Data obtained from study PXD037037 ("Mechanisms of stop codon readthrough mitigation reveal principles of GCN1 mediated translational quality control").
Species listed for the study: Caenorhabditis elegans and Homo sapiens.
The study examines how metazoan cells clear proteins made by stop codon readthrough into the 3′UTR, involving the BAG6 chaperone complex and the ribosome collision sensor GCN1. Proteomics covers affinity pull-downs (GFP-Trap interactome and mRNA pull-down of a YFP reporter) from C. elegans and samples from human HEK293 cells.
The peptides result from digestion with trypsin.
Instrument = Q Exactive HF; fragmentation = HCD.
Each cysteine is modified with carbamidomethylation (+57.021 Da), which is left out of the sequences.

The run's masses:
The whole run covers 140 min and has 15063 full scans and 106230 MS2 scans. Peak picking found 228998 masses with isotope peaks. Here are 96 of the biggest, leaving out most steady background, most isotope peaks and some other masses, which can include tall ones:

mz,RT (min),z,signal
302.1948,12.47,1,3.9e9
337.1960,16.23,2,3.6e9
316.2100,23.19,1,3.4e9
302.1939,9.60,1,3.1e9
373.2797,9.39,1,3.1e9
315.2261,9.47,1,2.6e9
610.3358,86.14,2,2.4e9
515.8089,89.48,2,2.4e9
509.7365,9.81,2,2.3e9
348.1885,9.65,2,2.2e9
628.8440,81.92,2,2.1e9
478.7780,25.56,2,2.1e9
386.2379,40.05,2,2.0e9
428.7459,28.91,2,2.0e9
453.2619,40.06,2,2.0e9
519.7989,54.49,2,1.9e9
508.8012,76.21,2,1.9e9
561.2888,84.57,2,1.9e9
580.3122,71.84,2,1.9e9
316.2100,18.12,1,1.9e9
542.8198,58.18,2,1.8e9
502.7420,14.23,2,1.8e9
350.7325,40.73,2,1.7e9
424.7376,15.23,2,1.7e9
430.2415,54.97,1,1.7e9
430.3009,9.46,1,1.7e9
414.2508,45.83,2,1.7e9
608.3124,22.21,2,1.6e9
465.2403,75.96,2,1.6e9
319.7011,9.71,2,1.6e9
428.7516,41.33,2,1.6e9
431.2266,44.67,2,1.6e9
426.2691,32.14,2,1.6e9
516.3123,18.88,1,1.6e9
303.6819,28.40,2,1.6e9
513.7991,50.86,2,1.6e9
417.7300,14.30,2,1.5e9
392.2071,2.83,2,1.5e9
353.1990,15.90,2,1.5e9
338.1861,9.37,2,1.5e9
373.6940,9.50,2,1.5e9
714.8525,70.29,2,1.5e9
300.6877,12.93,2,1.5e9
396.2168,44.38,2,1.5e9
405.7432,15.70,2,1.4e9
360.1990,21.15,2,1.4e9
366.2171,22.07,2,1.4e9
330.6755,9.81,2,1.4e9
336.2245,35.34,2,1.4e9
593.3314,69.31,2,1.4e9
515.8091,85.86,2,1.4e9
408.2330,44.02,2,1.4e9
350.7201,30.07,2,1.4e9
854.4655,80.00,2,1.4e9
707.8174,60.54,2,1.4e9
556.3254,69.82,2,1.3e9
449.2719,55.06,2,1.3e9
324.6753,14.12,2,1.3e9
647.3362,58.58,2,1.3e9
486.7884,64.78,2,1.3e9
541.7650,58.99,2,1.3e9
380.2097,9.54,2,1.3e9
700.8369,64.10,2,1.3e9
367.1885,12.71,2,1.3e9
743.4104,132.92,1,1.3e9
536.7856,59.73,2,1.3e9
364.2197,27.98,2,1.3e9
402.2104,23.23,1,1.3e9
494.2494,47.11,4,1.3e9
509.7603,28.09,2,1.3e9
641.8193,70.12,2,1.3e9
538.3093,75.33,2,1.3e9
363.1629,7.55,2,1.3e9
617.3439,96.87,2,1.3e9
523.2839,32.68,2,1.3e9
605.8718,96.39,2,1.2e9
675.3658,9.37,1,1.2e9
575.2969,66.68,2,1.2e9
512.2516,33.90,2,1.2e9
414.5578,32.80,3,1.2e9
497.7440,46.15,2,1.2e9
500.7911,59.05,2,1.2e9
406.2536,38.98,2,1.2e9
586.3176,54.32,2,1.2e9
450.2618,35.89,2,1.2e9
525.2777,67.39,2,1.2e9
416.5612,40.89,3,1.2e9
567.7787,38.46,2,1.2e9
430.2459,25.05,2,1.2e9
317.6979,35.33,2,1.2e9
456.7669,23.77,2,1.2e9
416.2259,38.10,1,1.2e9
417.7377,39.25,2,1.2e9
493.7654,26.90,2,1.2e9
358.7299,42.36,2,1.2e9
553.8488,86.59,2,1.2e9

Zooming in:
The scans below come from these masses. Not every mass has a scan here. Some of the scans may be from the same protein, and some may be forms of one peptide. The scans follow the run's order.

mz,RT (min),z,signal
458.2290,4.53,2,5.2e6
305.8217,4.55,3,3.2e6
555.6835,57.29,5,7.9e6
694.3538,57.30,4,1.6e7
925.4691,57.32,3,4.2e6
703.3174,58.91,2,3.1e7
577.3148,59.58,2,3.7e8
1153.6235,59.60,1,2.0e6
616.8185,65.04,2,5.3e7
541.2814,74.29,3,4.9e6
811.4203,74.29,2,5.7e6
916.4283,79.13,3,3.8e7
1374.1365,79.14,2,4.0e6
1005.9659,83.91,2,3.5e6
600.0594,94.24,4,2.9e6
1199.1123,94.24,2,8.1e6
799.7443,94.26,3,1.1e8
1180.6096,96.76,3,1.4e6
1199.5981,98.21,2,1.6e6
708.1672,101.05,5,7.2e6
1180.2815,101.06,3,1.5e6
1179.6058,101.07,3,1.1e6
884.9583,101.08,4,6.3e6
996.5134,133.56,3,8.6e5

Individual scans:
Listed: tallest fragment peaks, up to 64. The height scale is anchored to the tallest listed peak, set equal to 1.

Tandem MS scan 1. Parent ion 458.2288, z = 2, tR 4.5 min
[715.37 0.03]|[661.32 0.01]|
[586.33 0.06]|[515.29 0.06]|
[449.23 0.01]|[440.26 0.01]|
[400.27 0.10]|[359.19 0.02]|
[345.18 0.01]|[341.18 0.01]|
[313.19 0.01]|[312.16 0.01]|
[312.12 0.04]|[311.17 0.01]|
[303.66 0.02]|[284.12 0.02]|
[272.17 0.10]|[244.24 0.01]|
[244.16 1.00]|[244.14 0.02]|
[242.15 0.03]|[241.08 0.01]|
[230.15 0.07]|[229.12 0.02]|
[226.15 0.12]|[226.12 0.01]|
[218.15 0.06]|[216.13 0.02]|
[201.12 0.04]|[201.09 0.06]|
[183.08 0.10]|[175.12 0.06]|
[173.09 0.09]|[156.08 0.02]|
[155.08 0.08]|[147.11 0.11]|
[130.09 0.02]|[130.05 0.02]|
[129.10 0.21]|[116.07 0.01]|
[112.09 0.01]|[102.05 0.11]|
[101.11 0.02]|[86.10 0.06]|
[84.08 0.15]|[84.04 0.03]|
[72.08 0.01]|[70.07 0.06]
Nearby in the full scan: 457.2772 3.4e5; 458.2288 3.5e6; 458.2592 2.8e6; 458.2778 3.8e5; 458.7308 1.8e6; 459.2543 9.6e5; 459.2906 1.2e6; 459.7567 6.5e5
Suggested sequence: EAEADKPR (99%)
Source protein: Ribosome biogenesis protein NOP53 (NOP53, Q9NZM5, Homo sapiens)
Interpreted peaks:
- 84.08: immonium K-NH3
- 102.05: a1
- 272.17: y2
- 400.27: y3
- 183.08: b2-H2O
- 173.09: a2
- 201.09: b2
- 586.33: y5
- 175.12: y1
- 515.29: y4
- 70.07: immonium P
- 312.12: b3-H2O
- 84.04: immonium E-H2O
- 715.37: y6
- 101.11: immonium K
- 449.23: prec-H2O++
- 341.18: int(DKP)
- 112.09: immonium R-NH3

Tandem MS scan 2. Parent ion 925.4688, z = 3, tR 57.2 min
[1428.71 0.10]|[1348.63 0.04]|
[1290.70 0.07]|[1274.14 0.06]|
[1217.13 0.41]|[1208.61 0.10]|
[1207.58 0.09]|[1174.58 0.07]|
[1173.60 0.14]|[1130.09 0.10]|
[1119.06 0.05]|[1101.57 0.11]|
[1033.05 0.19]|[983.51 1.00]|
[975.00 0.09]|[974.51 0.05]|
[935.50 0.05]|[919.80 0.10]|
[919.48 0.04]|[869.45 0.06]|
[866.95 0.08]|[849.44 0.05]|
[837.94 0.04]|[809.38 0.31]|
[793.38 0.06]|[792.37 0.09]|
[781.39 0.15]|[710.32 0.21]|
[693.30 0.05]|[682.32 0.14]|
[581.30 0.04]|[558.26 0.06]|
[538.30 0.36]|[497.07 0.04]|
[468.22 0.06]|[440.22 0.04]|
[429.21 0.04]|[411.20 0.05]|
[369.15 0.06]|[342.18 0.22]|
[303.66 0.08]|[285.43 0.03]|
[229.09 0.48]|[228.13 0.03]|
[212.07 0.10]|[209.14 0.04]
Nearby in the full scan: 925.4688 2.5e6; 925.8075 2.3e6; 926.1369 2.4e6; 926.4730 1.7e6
Suggested sequence: NNISSGHVPHGPLTRPSEQLDYLSR (90%)
Source protein: Double-stranded RNA-binding protein Staufen homolog 1 (STAU1, O95793, Homo sapiens)
Interpreted peaks:
- 983.51: y17++
- 229.09: b2
- 1217.13: y22++
- 538.30: y4
- 809.38: b8
- 342.18: b3
- 710.32: b7
- 1033.05: y18++
- 781.39: a8
- 682.32: a7
- 1173.60: y21++
- 1101.57: y19++
- 212.07: b2-NH3
- 919.80: prec-NH3+++
- 1208.61: y22-NH3++
- 1130.09: y20++
- 975.00: y17-NH3++
- 1207.58: y10
- 792.37: b8-NH3
- 369.15: int(SSGH)
- 1119.06: b21++
- 849.44: y23+++
- 974.51: y17-H2O++
- 693.30: b7-NH3
- 411.20: b4-H2O
- 837.94: y14++
- 919.48: prec-H2O+++
- 429.21: b4
- 228.13: int(NI)

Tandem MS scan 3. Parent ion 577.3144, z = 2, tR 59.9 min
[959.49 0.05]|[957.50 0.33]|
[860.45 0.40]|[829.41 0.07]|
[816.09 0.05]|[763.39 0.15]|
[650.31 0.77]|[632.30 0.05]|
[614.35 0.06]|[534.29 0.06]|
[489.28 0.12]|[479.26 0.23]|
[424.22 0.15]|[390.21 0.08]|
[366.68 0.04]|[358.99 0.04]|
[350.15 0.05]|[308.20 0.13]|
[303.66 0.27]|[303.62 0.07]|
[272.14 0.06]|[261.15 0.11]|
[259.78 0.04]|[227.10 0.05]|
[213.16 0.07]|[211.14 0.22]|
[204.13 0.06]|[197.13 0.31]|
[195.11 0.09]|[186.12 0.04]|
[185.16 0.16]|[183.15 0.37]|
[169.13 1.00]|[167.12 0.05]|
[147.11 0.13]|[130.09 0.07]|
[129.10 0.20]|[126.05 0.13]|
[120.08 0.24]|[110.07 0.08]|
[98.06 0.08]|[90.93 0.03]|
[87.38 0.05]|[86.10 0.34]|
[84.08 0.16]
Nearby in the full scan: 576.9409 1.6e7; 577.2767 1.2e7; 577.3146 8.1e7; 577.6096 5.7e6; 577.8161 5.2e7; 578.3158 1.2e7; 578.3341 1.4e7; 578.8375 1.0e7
Suggested sequence: PVPPLPEYGGK (99%)
Source protein: ATP synthase peripheral stalk subunit b, mitochondrial (ATP5PB, P24539, Homo sapiens)
Interpreted peaks:
- 169.13: a2
- 650.31: y6
- 860.45: y8
- 183.15: int(PL-CO)
- 86.10: immonium L/I
- 957.50: y9
- 197.13: b2
- 479.26: y9++
- 211.14: int(PL)
- 129.10: y1-H2O
- 84.08: immonium K-NH3
- 424.22: y4
- 763.39: y7
- 308.20: int(PPL)
- 147.11: y1
- 261.15: y3
- 195.11: int(PP)
- 130.09: y1-NH3
- 204.13: y2
- 534.29: int(PPLPE)
- 167.12: int(PP-CO)
- 227.10: int(PE)
- 632.30: y6-H2O
- 186.12: y2-H2O

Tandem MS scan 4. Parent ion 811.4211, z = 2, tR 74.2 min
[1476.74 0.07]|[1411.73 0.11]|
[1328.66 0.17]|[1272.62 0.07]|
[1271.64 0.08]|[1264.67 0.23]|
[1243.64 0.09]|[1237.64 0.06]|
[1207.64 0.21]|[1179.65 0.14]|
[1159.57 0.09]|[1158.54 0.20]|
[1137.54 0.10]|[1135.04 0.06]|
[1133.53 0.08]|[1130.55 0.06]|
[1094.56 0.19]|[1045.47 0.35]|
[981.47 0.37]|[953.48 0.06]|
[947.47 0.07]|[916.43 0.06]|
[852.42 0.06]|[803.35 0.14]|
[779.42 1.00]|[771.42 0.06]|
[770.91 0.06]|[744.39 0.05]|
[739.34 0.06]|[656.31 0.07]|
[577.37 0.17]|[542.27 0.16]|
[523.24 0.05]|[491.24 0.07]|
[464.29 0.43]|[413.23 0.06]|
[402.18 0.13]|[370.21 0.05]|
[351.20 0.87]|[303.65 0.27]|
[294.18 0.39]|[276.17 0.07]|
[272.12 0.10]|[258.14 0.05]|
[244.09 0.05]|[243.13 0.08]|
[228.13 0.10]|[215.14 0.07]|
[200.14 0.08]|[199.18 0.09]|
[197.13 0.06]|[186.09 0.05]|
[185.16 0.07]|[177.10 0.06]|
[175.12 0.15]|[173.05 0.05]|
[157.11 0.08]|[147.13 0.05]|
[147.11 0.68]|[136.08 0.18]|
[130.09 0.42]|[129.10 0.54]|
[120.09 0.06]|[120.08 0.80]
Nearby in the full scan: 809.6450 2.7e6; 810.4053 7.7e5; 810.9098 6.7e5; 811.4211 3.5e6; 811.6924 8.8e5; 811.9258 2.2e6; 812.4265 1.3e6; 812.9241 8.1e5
Suggested sequence: RNAAENM(ox)LEILGFK (99%)
Source protein: Double-stranded RNA-binding protein Staufen homolog 1 (STAU1, O95793, Homo sapiens)
Interpreted peaks:
- 779.42: prec-CH4SO++
- 351.20: y3
- 120.08: immonium F
- 147.11: y1
- 129.10: y1-H2O
- 464.29: y4
- 130.09: y1-NH3
- 294.18: y2
- 981.47: b9-CH4SO
- 1045.47: b9
- 1264.67: b12-CH4SO
- 1207.64: b11-CH4SO
- 1158.54: b10
- 1094.56: b10-CH4SO
- 577.37: y5
- 1328.66: b12
- 542.27: b5
- 803.35: b7
- 402.18: b7++
- 1411.73: b13-CH4SO
- 272.12: int(AAE)
- 1243.64: a11
- 1271.64: b11
- 243.13: int(LE)
- 276.17: y2-H2O
- 215.14: int(LE-CO)
- 656.31: b6
- 916.43: b8
- 523.24: b9++
- 244.09: int(EN)
- 186.09: int(NA)

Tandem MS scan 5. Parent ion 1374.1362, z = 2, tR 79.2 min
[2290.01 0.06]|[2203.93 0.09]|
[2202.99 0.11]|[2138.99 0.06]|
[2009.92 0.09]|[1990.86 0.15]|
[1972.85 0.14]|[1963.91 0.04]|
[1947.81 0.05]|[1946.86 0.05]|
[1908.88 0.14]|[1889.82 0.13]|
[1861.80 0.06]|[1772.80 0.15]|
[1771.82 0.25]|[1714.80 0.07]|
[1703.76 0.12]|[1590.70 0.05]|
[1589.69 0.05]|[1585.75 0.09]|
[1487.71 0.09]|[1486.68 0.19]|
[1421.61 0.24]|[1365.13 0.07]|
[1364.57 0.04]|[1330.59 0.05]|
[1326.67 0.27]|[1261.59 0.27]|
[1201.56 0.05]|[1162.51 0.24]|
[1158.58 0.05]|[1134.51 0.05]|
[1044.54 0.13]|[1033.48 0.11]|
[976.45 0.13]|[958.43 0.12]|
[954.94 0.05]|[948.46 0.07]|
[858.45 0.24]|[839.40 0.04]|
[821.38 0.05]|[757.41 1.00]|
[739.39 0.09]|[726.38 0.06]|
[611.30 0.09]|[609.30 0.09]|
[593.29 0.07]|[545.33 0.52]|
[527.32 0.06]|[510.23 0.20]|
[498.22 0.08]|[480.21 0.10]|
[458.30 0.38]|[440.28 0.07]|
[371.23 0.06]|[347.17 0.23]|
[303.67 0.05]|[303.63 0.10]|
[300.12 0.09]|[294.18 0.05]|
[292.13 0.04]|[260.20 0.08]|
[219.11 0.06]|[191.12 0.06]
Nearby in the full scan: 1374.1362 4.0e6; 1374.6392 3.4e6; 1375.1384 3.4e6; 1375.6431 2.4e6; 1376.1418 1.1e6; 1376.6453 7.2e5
Suggested sequence: AFQYVETHGEVCPANWTPDSPTIK (99%)
Source protein: Thioredoxin-dependent peroxide reductase, mitochondrial (PRDX3, P30048, Homo sapiens)
Interpreted peaks:
- 757.41: y7
- 545.33: y5
- 458.30: y4
- 1326.67: y12
- 1261.59: b11
- 1771.82: y16
- 1421.61: b12
- 858.45: y8
- 1162.51: b10
- 347.17: b3
- 510.23: b4
- 1486.68: y13
- 1990.86: b17
- 1972.85: b17-H2O
- 1908.88: y17
- 1889.82: b16
- 976.45: b8
- 1044.54: y9
- 1703.76: b15
- 958.43: b8-H2O
- 2202.99: b19
- 1033.48: b9
- 300.12: int(PDS)
- 611.30: int(PDSPTI)
- 2009.92: y18
- 1585.75: y14
- 739.39: y7-H2O
- 609.30: b5
- 260.20: y2
- 498.22: int(PDSPT)
- 948.46: a8
- 1714.80: y15
- 440.28: y4-H2O
- 1365.13: prec-H2O++
- 2138.99: y19
- 527.32: y5-H2O
- 191.12: a2
- 2290.01: b20
- 219.11: b2
- 1158.58: y10
- 1590.70: b14 M+1
- 821.38: b7-H2O
- 1134.51: a10
- 1589.69: b14
- 954.94: y17++
- 839.40: b7
- 292.13: int(QY)

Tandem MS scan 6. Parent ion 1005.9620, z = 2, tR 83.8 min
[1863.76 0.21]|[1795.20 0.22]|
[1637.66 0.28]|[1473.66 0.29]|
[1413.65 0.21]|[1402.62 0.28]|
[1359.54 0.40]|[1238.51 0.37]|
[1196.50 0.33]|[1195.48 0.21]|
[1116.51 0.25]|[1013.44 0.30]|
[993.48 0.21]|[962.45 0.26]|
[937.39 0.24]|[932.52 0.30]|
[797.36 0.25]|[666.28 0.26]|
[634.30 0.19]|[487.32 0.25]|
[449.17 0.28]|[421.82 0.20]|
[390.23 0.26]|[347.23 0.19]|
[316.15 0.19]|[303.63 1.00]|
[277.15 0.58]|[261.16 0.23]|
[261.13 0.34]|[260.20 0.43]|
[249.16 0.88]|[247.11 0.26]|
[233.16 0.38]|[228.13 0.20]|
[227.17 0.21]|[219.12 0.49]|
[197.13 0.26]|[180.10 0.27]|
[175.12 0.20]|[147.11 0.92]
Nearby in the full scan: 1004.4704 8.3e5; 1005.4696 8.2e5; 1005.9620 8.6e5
Suggested sequence: YILM(ox)AFQNSEYGDDSIK with an M+1 precursor (99%)
Source protein: PAX3- and PAX7-binding protein 1 (PAXBP1, Q9Y5B6, Homo sapiens)
Interpreted peaks:
- 147.11: y1
- 249.16: a2
- 277.15: b2
- 260.20: y2
- 1238.51: y11-NH3
- 1013.44: y9
- 1473.66: y13
- 1402.62: y12
- 390.23: b3
- 797.36: y7
- 634.30: y6
- 347.23: y3
- 316.15: int(DSI)

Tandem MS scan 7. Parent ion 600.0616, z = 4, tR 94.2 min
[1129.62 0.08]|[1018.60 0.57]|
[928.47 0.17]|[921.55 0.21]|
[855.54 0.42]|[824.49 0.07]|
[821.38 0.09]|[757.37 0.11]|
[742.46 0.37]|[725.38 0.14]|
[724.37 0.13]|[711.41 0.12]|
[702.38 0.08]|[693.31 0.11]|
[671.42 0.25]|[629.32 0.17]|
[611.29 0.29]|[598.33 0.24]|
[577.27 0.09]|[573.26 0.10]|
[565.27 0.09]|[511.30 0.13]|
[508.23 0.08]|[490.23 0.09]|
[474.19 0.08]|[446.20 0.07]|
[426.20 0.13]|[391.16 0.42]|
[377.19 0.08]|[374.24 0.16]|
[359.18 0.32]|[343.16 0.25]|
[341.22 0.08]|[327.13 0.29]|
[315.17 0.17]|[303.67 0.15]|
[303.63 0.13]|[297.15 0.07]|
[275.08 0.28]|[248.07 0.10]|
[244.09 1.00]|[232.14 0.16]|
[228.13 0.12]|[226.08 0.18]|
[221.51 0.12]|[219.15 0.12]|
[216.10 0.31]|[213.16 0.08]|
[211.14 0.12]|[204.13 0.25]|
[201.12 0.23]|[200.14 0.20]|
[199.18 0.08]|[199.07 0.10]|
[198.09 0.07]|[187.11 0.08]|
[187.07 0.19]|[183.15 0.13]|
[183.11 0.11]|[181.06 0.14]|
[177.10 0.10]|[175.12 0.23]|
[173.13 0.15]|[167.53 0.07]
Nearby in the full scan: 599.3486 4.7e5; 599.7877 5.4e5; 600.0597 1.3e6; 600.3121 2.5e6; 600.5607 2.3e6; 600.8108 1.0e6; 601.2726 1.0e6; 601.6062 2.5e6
Suggested sequence: NEFVSLINCSSQPPLISHGIGK (99%)
Source protein: Double-stranded RNA-binding protein Staufen homolog 1 (STAU1, O95793, Homo sapiens)
Interpreted peaks:
- 244.09: b2
- 1018.60: y10
- 391.16: b3
- 216.10: a2
- 204.13: y2
- 598.33: y6
- 921.55: y9
- 226.08: b2-H2O
- 374.24: y4
- 511.30: y5
- 228.13: int(GIG)
- 711.41: y7
- 490.23: b4
- 577.27: b5
- 187.11: y2-NH3
- 341.22: int(LIN)
- 1129.62: y11-NH3
- 824.49: y8

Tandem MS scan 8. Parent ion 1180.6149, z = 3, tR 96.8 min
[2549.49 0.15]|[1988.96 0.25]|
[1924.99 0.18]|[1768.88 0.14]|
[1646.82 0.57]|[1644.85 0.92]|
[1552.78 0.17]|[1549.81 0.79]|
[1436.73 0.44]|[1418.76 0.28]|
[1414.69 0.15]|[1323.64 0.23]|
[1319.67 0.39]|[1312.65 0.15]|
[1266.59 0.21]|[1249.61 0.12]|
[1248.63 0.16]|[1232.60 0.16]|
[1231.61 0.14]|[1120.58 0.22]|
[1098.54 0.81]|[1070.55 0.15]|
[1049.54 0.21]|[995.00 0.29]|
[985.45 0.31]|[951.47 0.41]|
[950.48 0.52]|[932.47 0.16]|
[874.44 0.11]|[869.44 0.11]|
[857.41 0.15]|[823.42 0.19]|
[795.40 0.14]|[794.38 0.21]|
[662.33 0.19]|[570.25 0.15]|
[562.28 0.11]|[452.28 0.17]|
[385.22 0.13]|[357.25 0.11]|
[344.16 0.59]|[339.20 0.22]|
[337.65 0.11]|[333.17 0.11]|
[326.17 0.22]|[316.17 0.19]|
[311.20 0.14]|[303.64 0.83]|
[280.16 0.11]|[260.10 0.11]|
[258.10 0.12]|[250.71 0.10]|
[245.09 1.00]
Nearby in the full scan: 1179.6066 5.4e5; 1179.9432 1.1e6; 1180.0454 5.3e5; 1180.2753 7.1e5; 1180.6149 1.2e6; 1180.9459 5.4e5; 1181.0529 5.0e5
Suggested sequence: MPYLSHQQLPAGILPM(ox)VPEVAQAVGVSQGHHTK with an M+3 precursor (90%)
Source protein: Double-stranded RNA-binding protein Staufen homolog 1 (STAU1, O95793, Homo sapiens)
Interpreted peaks:
- 245.09: int(PM(ox))
- 1644.85: y16
- 1098.54: b9
- 1549.81: b14
- 344.16: int(PM(ox)V)
- 950.48: y9
- 1436.73: b13
- 1319.67: y13
- 985.45: b8
- 1418.76: y14
- 1323.64: b12
- 339.20: int(QLP)
- 1120.58: y11
- 326.17: int(VPE)
- 794.38: y7
- 1049.54: y10
- 662.33: b12++
- 452.28: int(PAGIL)
- 1232.60: y12-NH3 M+1
- 1248.63: y12
- 932.47: y9-H2O
- 570.25: int(PM(ox)VPE)
- 857.41: b7
- 1231.61: y12-NH3
- 385.22: y3
- 1249.61: b11-NH3

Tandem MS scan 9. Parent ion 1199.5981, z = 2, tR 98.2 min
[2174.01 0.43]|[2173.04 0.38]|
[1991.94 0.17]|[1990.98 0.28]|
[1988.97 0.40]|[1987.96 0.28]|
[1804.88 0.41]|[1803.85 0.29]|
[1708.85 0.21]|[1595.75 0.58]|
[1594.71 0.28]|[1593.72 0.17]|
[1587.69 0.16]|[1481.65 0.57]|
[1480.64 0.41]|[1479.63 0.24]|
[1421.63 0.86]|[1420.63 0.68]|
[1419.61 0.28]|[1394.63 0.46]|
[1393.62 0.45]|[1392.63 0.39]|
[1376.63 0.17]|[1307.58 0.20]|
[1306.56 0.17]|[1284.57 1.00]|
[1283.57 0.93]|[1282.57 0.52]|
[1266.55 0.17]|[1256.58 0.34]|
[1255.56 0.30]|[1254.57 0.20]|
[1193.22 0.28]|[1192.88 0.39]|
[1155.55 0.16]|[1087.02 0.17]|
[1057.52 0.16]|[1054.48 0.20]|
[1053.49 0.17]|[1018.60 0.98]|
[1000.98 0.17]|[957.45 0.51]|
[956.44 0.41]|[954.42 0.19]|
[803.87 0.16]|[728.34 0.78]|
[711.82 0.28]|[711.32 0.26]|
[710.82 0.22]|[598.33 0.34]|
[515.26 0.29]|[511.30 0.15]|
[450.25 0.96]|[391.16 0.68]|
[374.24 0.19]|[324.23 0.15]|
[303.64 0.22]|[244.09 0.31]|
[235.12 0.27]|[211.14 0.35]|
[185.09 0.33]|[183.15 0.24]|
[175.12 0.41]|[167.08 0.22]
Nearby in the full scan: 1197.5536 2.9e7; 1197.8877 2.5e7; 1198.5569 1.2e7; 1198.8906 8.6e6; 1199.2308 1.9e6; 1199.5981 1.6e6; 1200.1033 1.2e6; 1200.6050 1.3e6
Suggested sequence: NEFVSLIN(deam)CSSQPPLISHGIGK (50%); alternatively NEFVSLINCSSQ(deam)PPLISHGIGK (35%)
Positional isomers that this scan does not fully resolve.
Source protein: Double-stranded RNA-binding protein Staufen homolog 1 (STAU1, O95793, Homo sapiens)
Interpreted peaks (first sequence):
- 1018.60: y10
- 391.16: b3
- 598.33: y6
- 244.09: b2
- 1708.85: y16
- 374.24: y4
- 511.30: y5

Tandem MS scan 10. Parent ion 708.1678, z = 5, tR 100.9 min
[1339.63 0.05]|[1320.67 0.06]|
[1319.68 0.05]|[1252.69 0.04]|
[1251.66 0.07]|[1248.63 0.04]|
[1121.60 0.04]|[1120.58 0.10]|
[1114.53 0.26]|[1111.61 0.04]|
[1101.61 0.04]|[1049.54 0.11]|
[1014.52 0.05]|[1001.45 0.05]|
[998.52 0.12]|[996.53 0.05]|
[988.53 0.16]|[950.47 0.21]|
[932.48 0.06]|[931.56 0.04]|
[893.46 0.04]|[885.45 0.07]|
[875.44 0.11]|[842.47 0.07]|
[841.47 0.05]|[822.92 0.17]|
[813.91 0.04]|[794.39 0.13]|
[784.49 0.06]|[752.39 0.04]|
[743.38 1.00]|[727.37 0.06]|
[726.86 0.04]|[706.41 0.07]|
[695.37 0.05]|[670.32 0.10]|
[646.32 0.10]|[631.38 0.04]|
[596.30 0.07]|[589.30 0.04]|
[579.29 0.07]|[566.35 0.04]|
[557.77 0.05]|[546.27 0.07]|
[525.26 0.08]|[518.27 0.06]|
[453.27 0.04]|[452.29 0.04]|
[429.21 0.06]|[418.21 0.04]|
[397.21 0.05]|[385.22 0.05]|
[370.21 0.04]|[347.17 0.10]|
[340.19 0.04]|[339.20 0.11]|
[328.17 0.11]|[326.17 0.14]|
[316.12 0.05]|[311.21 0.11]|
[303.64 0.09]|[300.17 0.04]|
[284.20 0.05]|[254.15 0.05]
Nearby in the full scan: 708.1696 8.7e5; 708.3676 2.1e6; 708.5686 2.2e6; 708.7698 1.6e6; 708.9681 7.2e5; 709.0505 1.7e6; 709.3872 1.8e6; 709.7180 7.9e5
Suggested sequence: M(ox)PYLSHQQLPAGILPMVPEVAQAVGVSQGHHTK (90%)
Source protein: Double-stranded RNA-binding protein Staufen homolog 1 (STAU1, O95793, Homo sapiens)
Interpreted peaks:
- 1114.53: b9
- 950.47: y9
- 822.92: y16++
- 326.17: int(VPE)
- 794.39: y7
- 1049.54: y10
- 328.17: int(PMV)
- 339.20: int(QLP)
- 875.44: y8-H2O
- 1120.58: y11
- 670.32: b12++
- 525.26: int(PEVAQ)
- 579.29: y5
- 596.30: int(PEVAQA)
- 727.37: b13++ M+1
- 1320.67: y13 M+1
- 557.77: b9++
- 695.37: prec-CH4SO^5
- 1319.68: y13
- 1339.63: b12
- 397.21: int(PEVA)
- 385.22: y3
- 284.20: int(GIL)
- 1001.45: b8
- 726.86: b13++
- 370.21: int(QQL)
- 813.91: y16-H2O++
- 893.46: y8
- 452.29: int(PAGIL)
Likely co-fragmented peptide: NSNILEDLETLR (2+, m/z 708.87): b3 316.12, b4 429.21, y5 631.38, y8 988.53, y9 1101.61

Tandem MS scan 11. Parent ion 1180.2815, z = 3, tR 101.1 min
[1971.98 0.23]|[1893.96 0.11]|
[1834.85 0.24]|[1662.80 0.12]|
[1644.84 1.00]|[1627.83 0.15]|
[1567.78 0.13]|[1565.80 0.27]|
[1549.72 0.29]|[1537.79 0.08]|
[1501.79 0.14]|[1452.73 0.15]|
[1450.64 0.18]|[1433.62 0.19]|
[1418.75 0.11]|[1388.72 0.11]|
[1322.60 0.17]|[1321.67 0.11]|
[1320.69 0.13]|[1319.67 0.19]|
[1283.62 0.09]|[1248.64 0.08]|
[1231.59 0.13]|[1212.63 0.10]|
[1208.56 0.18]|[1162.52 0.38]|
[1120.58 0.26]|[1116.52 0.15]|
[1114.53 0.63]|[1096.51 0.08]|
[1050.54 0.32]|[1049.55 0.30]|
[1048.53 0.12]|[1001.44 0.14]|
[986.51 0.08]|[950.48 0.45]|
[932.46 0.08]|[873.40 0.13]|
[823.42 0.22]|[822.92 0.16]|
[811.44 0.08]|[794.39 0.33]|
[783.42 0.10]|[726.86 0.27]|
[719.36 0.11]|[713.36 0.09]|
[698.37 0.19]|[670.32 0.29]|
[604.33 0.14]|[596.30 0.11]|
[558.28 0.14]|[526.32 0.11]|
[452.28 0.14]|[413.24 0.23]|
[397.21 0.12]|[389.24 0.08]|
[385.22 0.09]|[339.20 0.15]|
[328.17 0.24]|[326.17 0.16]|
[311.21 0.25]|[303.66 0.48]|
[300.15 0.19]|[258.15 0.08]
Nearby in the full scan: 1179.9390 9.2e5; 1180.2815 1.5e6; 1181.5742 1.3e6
Suggested sequence: M(ox)PYLSHQQLPAGILPMVPEVAQAVGVSQGHHTK with an M+2 precursor (85%)
Source protein: Double-stranded RNA-binding protein Staufen homolog 1 (STAU1, O95793, Homo sapiens)
Interpreted peaks:
- 1644.84: y16
- 1114.53: b9
- 950.48: y9
- 794.39: y7
- 1050.54: b9-CH4SO
- 1049.55: y10
- 670.32: b12++
- 726.86: b13++
- 1565.80: b14
- 1120.58: y11
- 328.17: int(PMV)
- 1971.98: y19
- 823.42: b15-NH3++
- 300.15: int(EVA)
- 1319.67: y13
- 1322.60: b12-NH3
- 326.17: int(VPE)
- 822.92: y16++
- 339.20: int(QLP)
- 1452.73: b13
- 1627.83: y16-NH3
- 452.28: int(PAGIL)
- 1001.44: b8
- 1231.59: y12-NH3
- 1567.78: b30-H2O++
- 873.40: b7
- 397.21: int(PEVA)
- 1388.72: b13-CH4SO
- 1418.75: y14
- 596.30: int(PEVAQA)
- 783.42: b14++
- 385.22: y3
- 986.51: y19++
- 932.46: y9-H2O
- 1248.64: y12
- 1096.51: b9-H2O

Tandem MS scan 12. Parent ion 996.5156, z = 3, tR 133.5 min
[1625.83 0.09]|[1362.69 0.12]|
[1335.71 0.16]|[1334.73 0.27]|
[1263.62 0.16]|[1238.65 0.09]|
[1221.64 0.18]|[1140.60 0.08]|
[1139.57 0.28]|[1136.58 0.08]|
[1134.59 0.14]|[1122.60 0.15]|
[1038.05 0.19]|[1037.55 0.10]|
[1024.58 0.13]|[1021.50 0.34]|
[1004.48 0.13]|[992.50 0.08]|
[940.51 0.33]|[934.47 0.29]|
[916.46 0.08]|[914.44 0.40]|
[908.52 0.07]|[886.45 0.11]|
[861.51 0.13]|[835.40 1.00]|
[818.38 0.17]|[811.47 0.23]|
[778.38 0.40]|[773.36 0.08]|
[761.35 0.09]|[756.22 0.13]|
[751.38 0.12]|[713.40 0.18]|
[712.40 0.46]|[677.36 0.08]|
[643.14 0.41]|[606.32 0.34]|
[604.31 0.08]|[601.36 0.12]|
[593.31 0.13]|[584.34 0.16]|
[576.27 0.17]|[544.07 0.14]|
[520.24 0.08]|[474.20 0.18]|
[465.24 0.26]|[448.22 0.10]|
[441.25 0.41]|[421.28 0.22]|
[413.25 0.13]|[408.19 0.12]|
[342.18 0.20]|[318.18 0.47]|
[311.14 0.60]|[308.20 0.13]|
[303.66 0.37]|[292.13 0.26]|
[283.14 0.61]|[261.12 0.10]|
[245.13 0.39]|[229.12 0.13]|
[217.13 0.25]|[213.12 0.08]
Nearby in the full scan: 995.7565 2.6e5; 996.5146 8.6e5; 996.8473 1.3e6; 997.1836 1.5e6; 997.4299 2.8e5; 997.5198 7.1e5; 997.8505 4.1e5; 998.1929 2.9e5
Suggested sequence: YFYPFPVPPLLYQVELSVGGQQFNGK (99%)
Source protein: Double-stranded RNA-binding protein Staufen homolog 1 (STAU1, O95793, Homo sapiens)
Interpreted peaks:
- 835.40: y8
- 283.14: a2
- 311.14: b2
- 318.18: y3
- 712.40: int(PPLLYQ)
- 441.25: int(PFPV)
- 914.44: b7
- 778.38: y7
- 245.13: int(PF)
- 1021.50: y10
- 940.51: y17++
- 934.47: y9
- 1334.73: b11
- 465.24: y4
- 292.13: int(YQ)
- 217.13: int(PF-CO)
- 421.28: int(PPLL)
- 342.18: int(PFP)
- 1038.05: y19++ M+1
- 1221.64: b10
- 474.20: b3
- 576.27: y5-NH3
- 818.38: y8-NH3
- 1263.62: y12
- 584.34: int(PPLLY)
- 1134.59: y11
- 1004.48: y10-NH3
- 308.20: int(PPL)
- 229.12: int(VE)
- 593.31: y5
- 408.19: int(FYP)
- 1362.69: y13
- 886.45: a7
- 261.12: int(YP)
- 1037.55: y19++
- 448.22: y4-NH3
- 1625.83: b13
- 761.35: y7-NH3

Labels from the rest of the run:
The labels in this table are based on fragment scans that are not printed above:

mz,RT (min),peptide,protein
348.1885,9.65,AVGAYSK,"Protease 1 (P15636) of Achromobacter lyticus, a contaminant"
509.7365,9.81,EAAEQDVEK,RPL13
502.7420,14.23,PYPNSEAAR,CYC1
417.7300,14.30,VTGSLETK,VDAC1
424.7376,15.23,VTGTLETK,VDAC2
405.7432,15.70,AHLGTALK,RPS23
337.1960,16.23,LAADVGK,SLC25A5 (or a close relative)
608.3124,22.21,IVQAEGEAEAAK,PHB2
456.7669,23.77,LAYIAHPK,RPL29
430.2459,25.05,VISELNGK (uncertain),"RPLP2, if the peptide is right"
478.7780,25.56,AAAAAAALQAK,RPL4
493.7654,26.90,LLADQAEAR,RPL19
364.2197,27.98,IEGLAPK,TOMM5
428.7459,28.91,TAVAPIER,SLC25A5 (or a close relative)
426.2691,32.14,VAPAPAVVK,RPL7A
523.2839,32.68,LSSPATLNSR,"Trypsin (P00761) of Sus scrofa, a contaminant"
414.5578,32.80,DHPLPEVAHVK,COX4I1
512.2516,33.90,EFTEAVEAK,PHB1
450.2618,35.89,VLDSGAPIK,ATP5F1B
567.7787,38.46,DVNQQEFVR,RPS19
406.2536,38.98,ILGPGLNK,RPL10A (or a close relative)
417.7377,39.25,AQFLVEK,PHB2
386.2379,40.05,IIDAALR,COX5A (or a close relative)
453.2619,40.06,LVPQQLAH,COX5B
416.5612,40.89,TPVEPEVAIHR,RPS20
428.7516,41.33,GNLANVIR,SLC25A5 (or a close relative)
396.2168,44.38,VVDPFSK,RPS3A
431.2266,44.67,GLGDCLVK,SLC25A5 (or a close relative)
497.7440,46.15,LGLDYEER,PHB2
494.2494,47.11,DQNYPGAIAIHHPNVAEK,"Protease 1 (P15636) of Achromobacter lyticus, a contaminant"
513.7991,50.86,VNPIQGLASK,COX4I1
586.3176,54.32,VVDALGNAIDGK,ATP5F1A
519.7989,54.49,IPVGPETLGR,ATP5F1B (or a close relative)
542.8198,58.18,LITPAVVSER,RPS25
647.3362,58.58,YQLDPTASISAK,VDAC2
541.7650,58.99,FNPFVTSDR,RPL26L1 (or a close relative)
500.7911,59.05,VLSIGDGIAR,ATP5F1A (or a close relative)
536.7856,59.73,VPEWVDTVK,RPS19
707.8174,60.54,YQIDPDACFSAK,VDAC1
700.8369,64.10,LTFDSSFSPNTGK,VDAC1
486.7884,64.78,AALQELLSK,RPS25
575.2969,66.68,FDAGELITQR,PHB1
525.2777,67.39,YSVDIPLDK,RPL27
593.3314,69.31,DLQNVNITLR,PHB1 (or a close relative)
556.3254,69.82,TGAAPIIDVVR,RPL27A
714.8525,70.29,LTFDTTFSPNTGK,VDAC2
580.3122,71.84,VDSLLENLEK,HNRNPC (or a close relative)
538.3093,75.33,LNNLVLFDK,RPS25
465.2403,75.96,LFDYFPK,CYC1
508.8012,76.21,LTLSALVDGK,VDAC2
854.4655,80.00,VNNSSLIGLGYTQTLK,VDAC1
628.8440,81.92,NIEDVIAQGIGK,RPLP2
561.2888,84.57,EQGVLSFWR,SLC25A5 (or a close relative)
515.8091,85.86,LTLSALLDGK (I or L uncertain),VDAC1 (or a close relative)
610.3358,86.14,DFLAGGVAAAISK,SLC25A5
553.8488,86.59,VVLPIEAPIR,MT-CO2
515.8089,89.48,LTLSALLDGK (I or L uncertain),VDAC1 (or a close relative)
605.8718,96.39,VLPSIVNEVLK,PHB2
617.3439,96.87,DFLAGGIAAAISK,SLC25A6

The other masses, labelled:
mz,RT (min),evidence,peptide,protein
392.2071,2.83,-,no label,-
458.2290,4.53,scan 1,EAEADKPR,NOP53
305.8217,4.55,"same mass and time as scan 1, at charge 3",EAEADKPR,NOP53
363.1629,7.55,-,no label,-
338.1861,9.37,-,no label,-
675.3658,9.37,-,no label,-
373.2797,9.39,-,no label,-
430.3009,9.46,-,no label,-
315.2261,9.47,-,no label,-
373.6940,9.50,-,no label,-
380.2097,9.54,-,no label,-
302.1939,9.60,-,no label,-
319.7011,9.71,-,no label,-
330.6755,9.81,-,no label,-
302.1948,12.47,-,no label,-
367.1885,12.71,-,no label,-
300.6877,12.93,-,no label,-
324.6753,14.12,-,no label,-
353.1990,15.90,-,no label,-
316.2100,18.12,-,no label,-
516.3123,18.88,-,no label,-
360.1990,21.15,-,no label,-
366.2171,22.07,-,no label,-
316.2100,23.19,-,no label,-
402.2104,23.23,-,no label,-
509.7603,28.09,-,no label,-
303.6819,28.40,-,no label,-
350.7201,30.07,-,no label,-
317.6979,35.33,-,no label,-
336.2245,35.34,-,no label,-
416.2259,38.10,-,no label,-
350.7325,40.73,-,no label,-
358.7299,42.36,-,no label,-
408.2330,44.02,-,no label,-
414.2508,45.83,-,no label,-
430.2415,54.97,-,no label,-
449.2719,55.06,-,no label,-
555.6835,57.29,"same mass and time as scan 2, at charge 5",NNISSGHVPHGPLTRPSEQLDYLSR,STAU1
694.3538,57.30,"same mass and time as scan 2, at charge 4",NNISSGHVPHGPLTRPSEQLDYLSR,STAU1
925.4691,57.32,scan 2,NNISSGHVPHGPLTRPSEQLDYLSR,STAU1
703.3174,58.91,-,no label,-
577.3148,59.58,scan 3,PVPPLPEYGGK,ATP5PB
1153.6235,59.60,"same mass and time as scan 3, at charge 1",PVPPLPEYGGK,ATP5PB
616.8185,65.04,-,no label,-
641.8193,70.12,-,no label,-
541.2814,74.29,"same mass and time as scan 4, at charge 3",RNAAENM(ox)LEILGFK,STAU1
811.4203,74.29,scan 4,RNAAENM(ox)LEILGFK,STAU1
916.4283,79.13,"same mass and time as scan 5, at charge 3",AFQYVETHGEVCPANWTPDSPTIK,PRDX3
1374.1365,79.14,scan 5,AFQYVETHGEVCPANWTPDSPTIK,PRDX3
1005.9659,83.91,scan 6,YILM(ox)AFQNSEYGDDSIK with an M+1 precursor,PAXBP1
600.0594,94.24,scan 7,NEFVSLINCSSQPPLISHGIGK,STAU1
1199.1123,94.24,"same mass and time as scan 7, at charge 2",NEFVSLINCSSQPPLISHGIGK,STAU1
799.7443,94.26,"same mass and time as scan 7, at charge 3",NEFVSLINCSSQPPLISHGIGK,STAU1
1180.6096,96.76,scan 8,MPYLSHQQLPAGILPM(ox)VPEVAQAVGVSQGHHTK with an M+3 precursor,STAU1
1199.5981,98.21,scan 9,NEFVSLIN(deam)CSSQPPLISHGIGK (site uncertain),STAU1
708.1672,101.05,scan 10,M(ox)PYLSHQQLPAGILPMVPEVAQAVGVSQGHHTK,STAU1
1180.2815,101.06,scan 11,M(ox)PYLSHQQLPAGILPMVPEVAQAVGVSQGHHTK with an M+2 precursor,STAU1
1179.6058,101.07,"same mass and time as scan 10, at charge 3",M(ox)PYLSHQQLPAGILPMVPEVAQAVGVSQGHHTK,STAU1
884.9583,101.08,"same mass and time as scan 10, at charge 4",M(ox)PYLSHQQLPAGILPMVPEVAQAVGVSQGHHTK,STAU1
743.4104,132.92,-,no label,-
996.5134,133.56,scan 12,YFYPFPVPPLLYQVELSVGGQQFNGK,STAU1

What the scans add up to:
- Scans 2, 4, 7, 8, 9, 10, 11 and 12: 5 peptides of Double-stranded RNA-binding protein Staufen homolog 1 (STAU1, O95793, Homo sapiens). These scans cover residues 116-141, 342-355, 405-437, 474-498 and 515-536 of its 577 residues.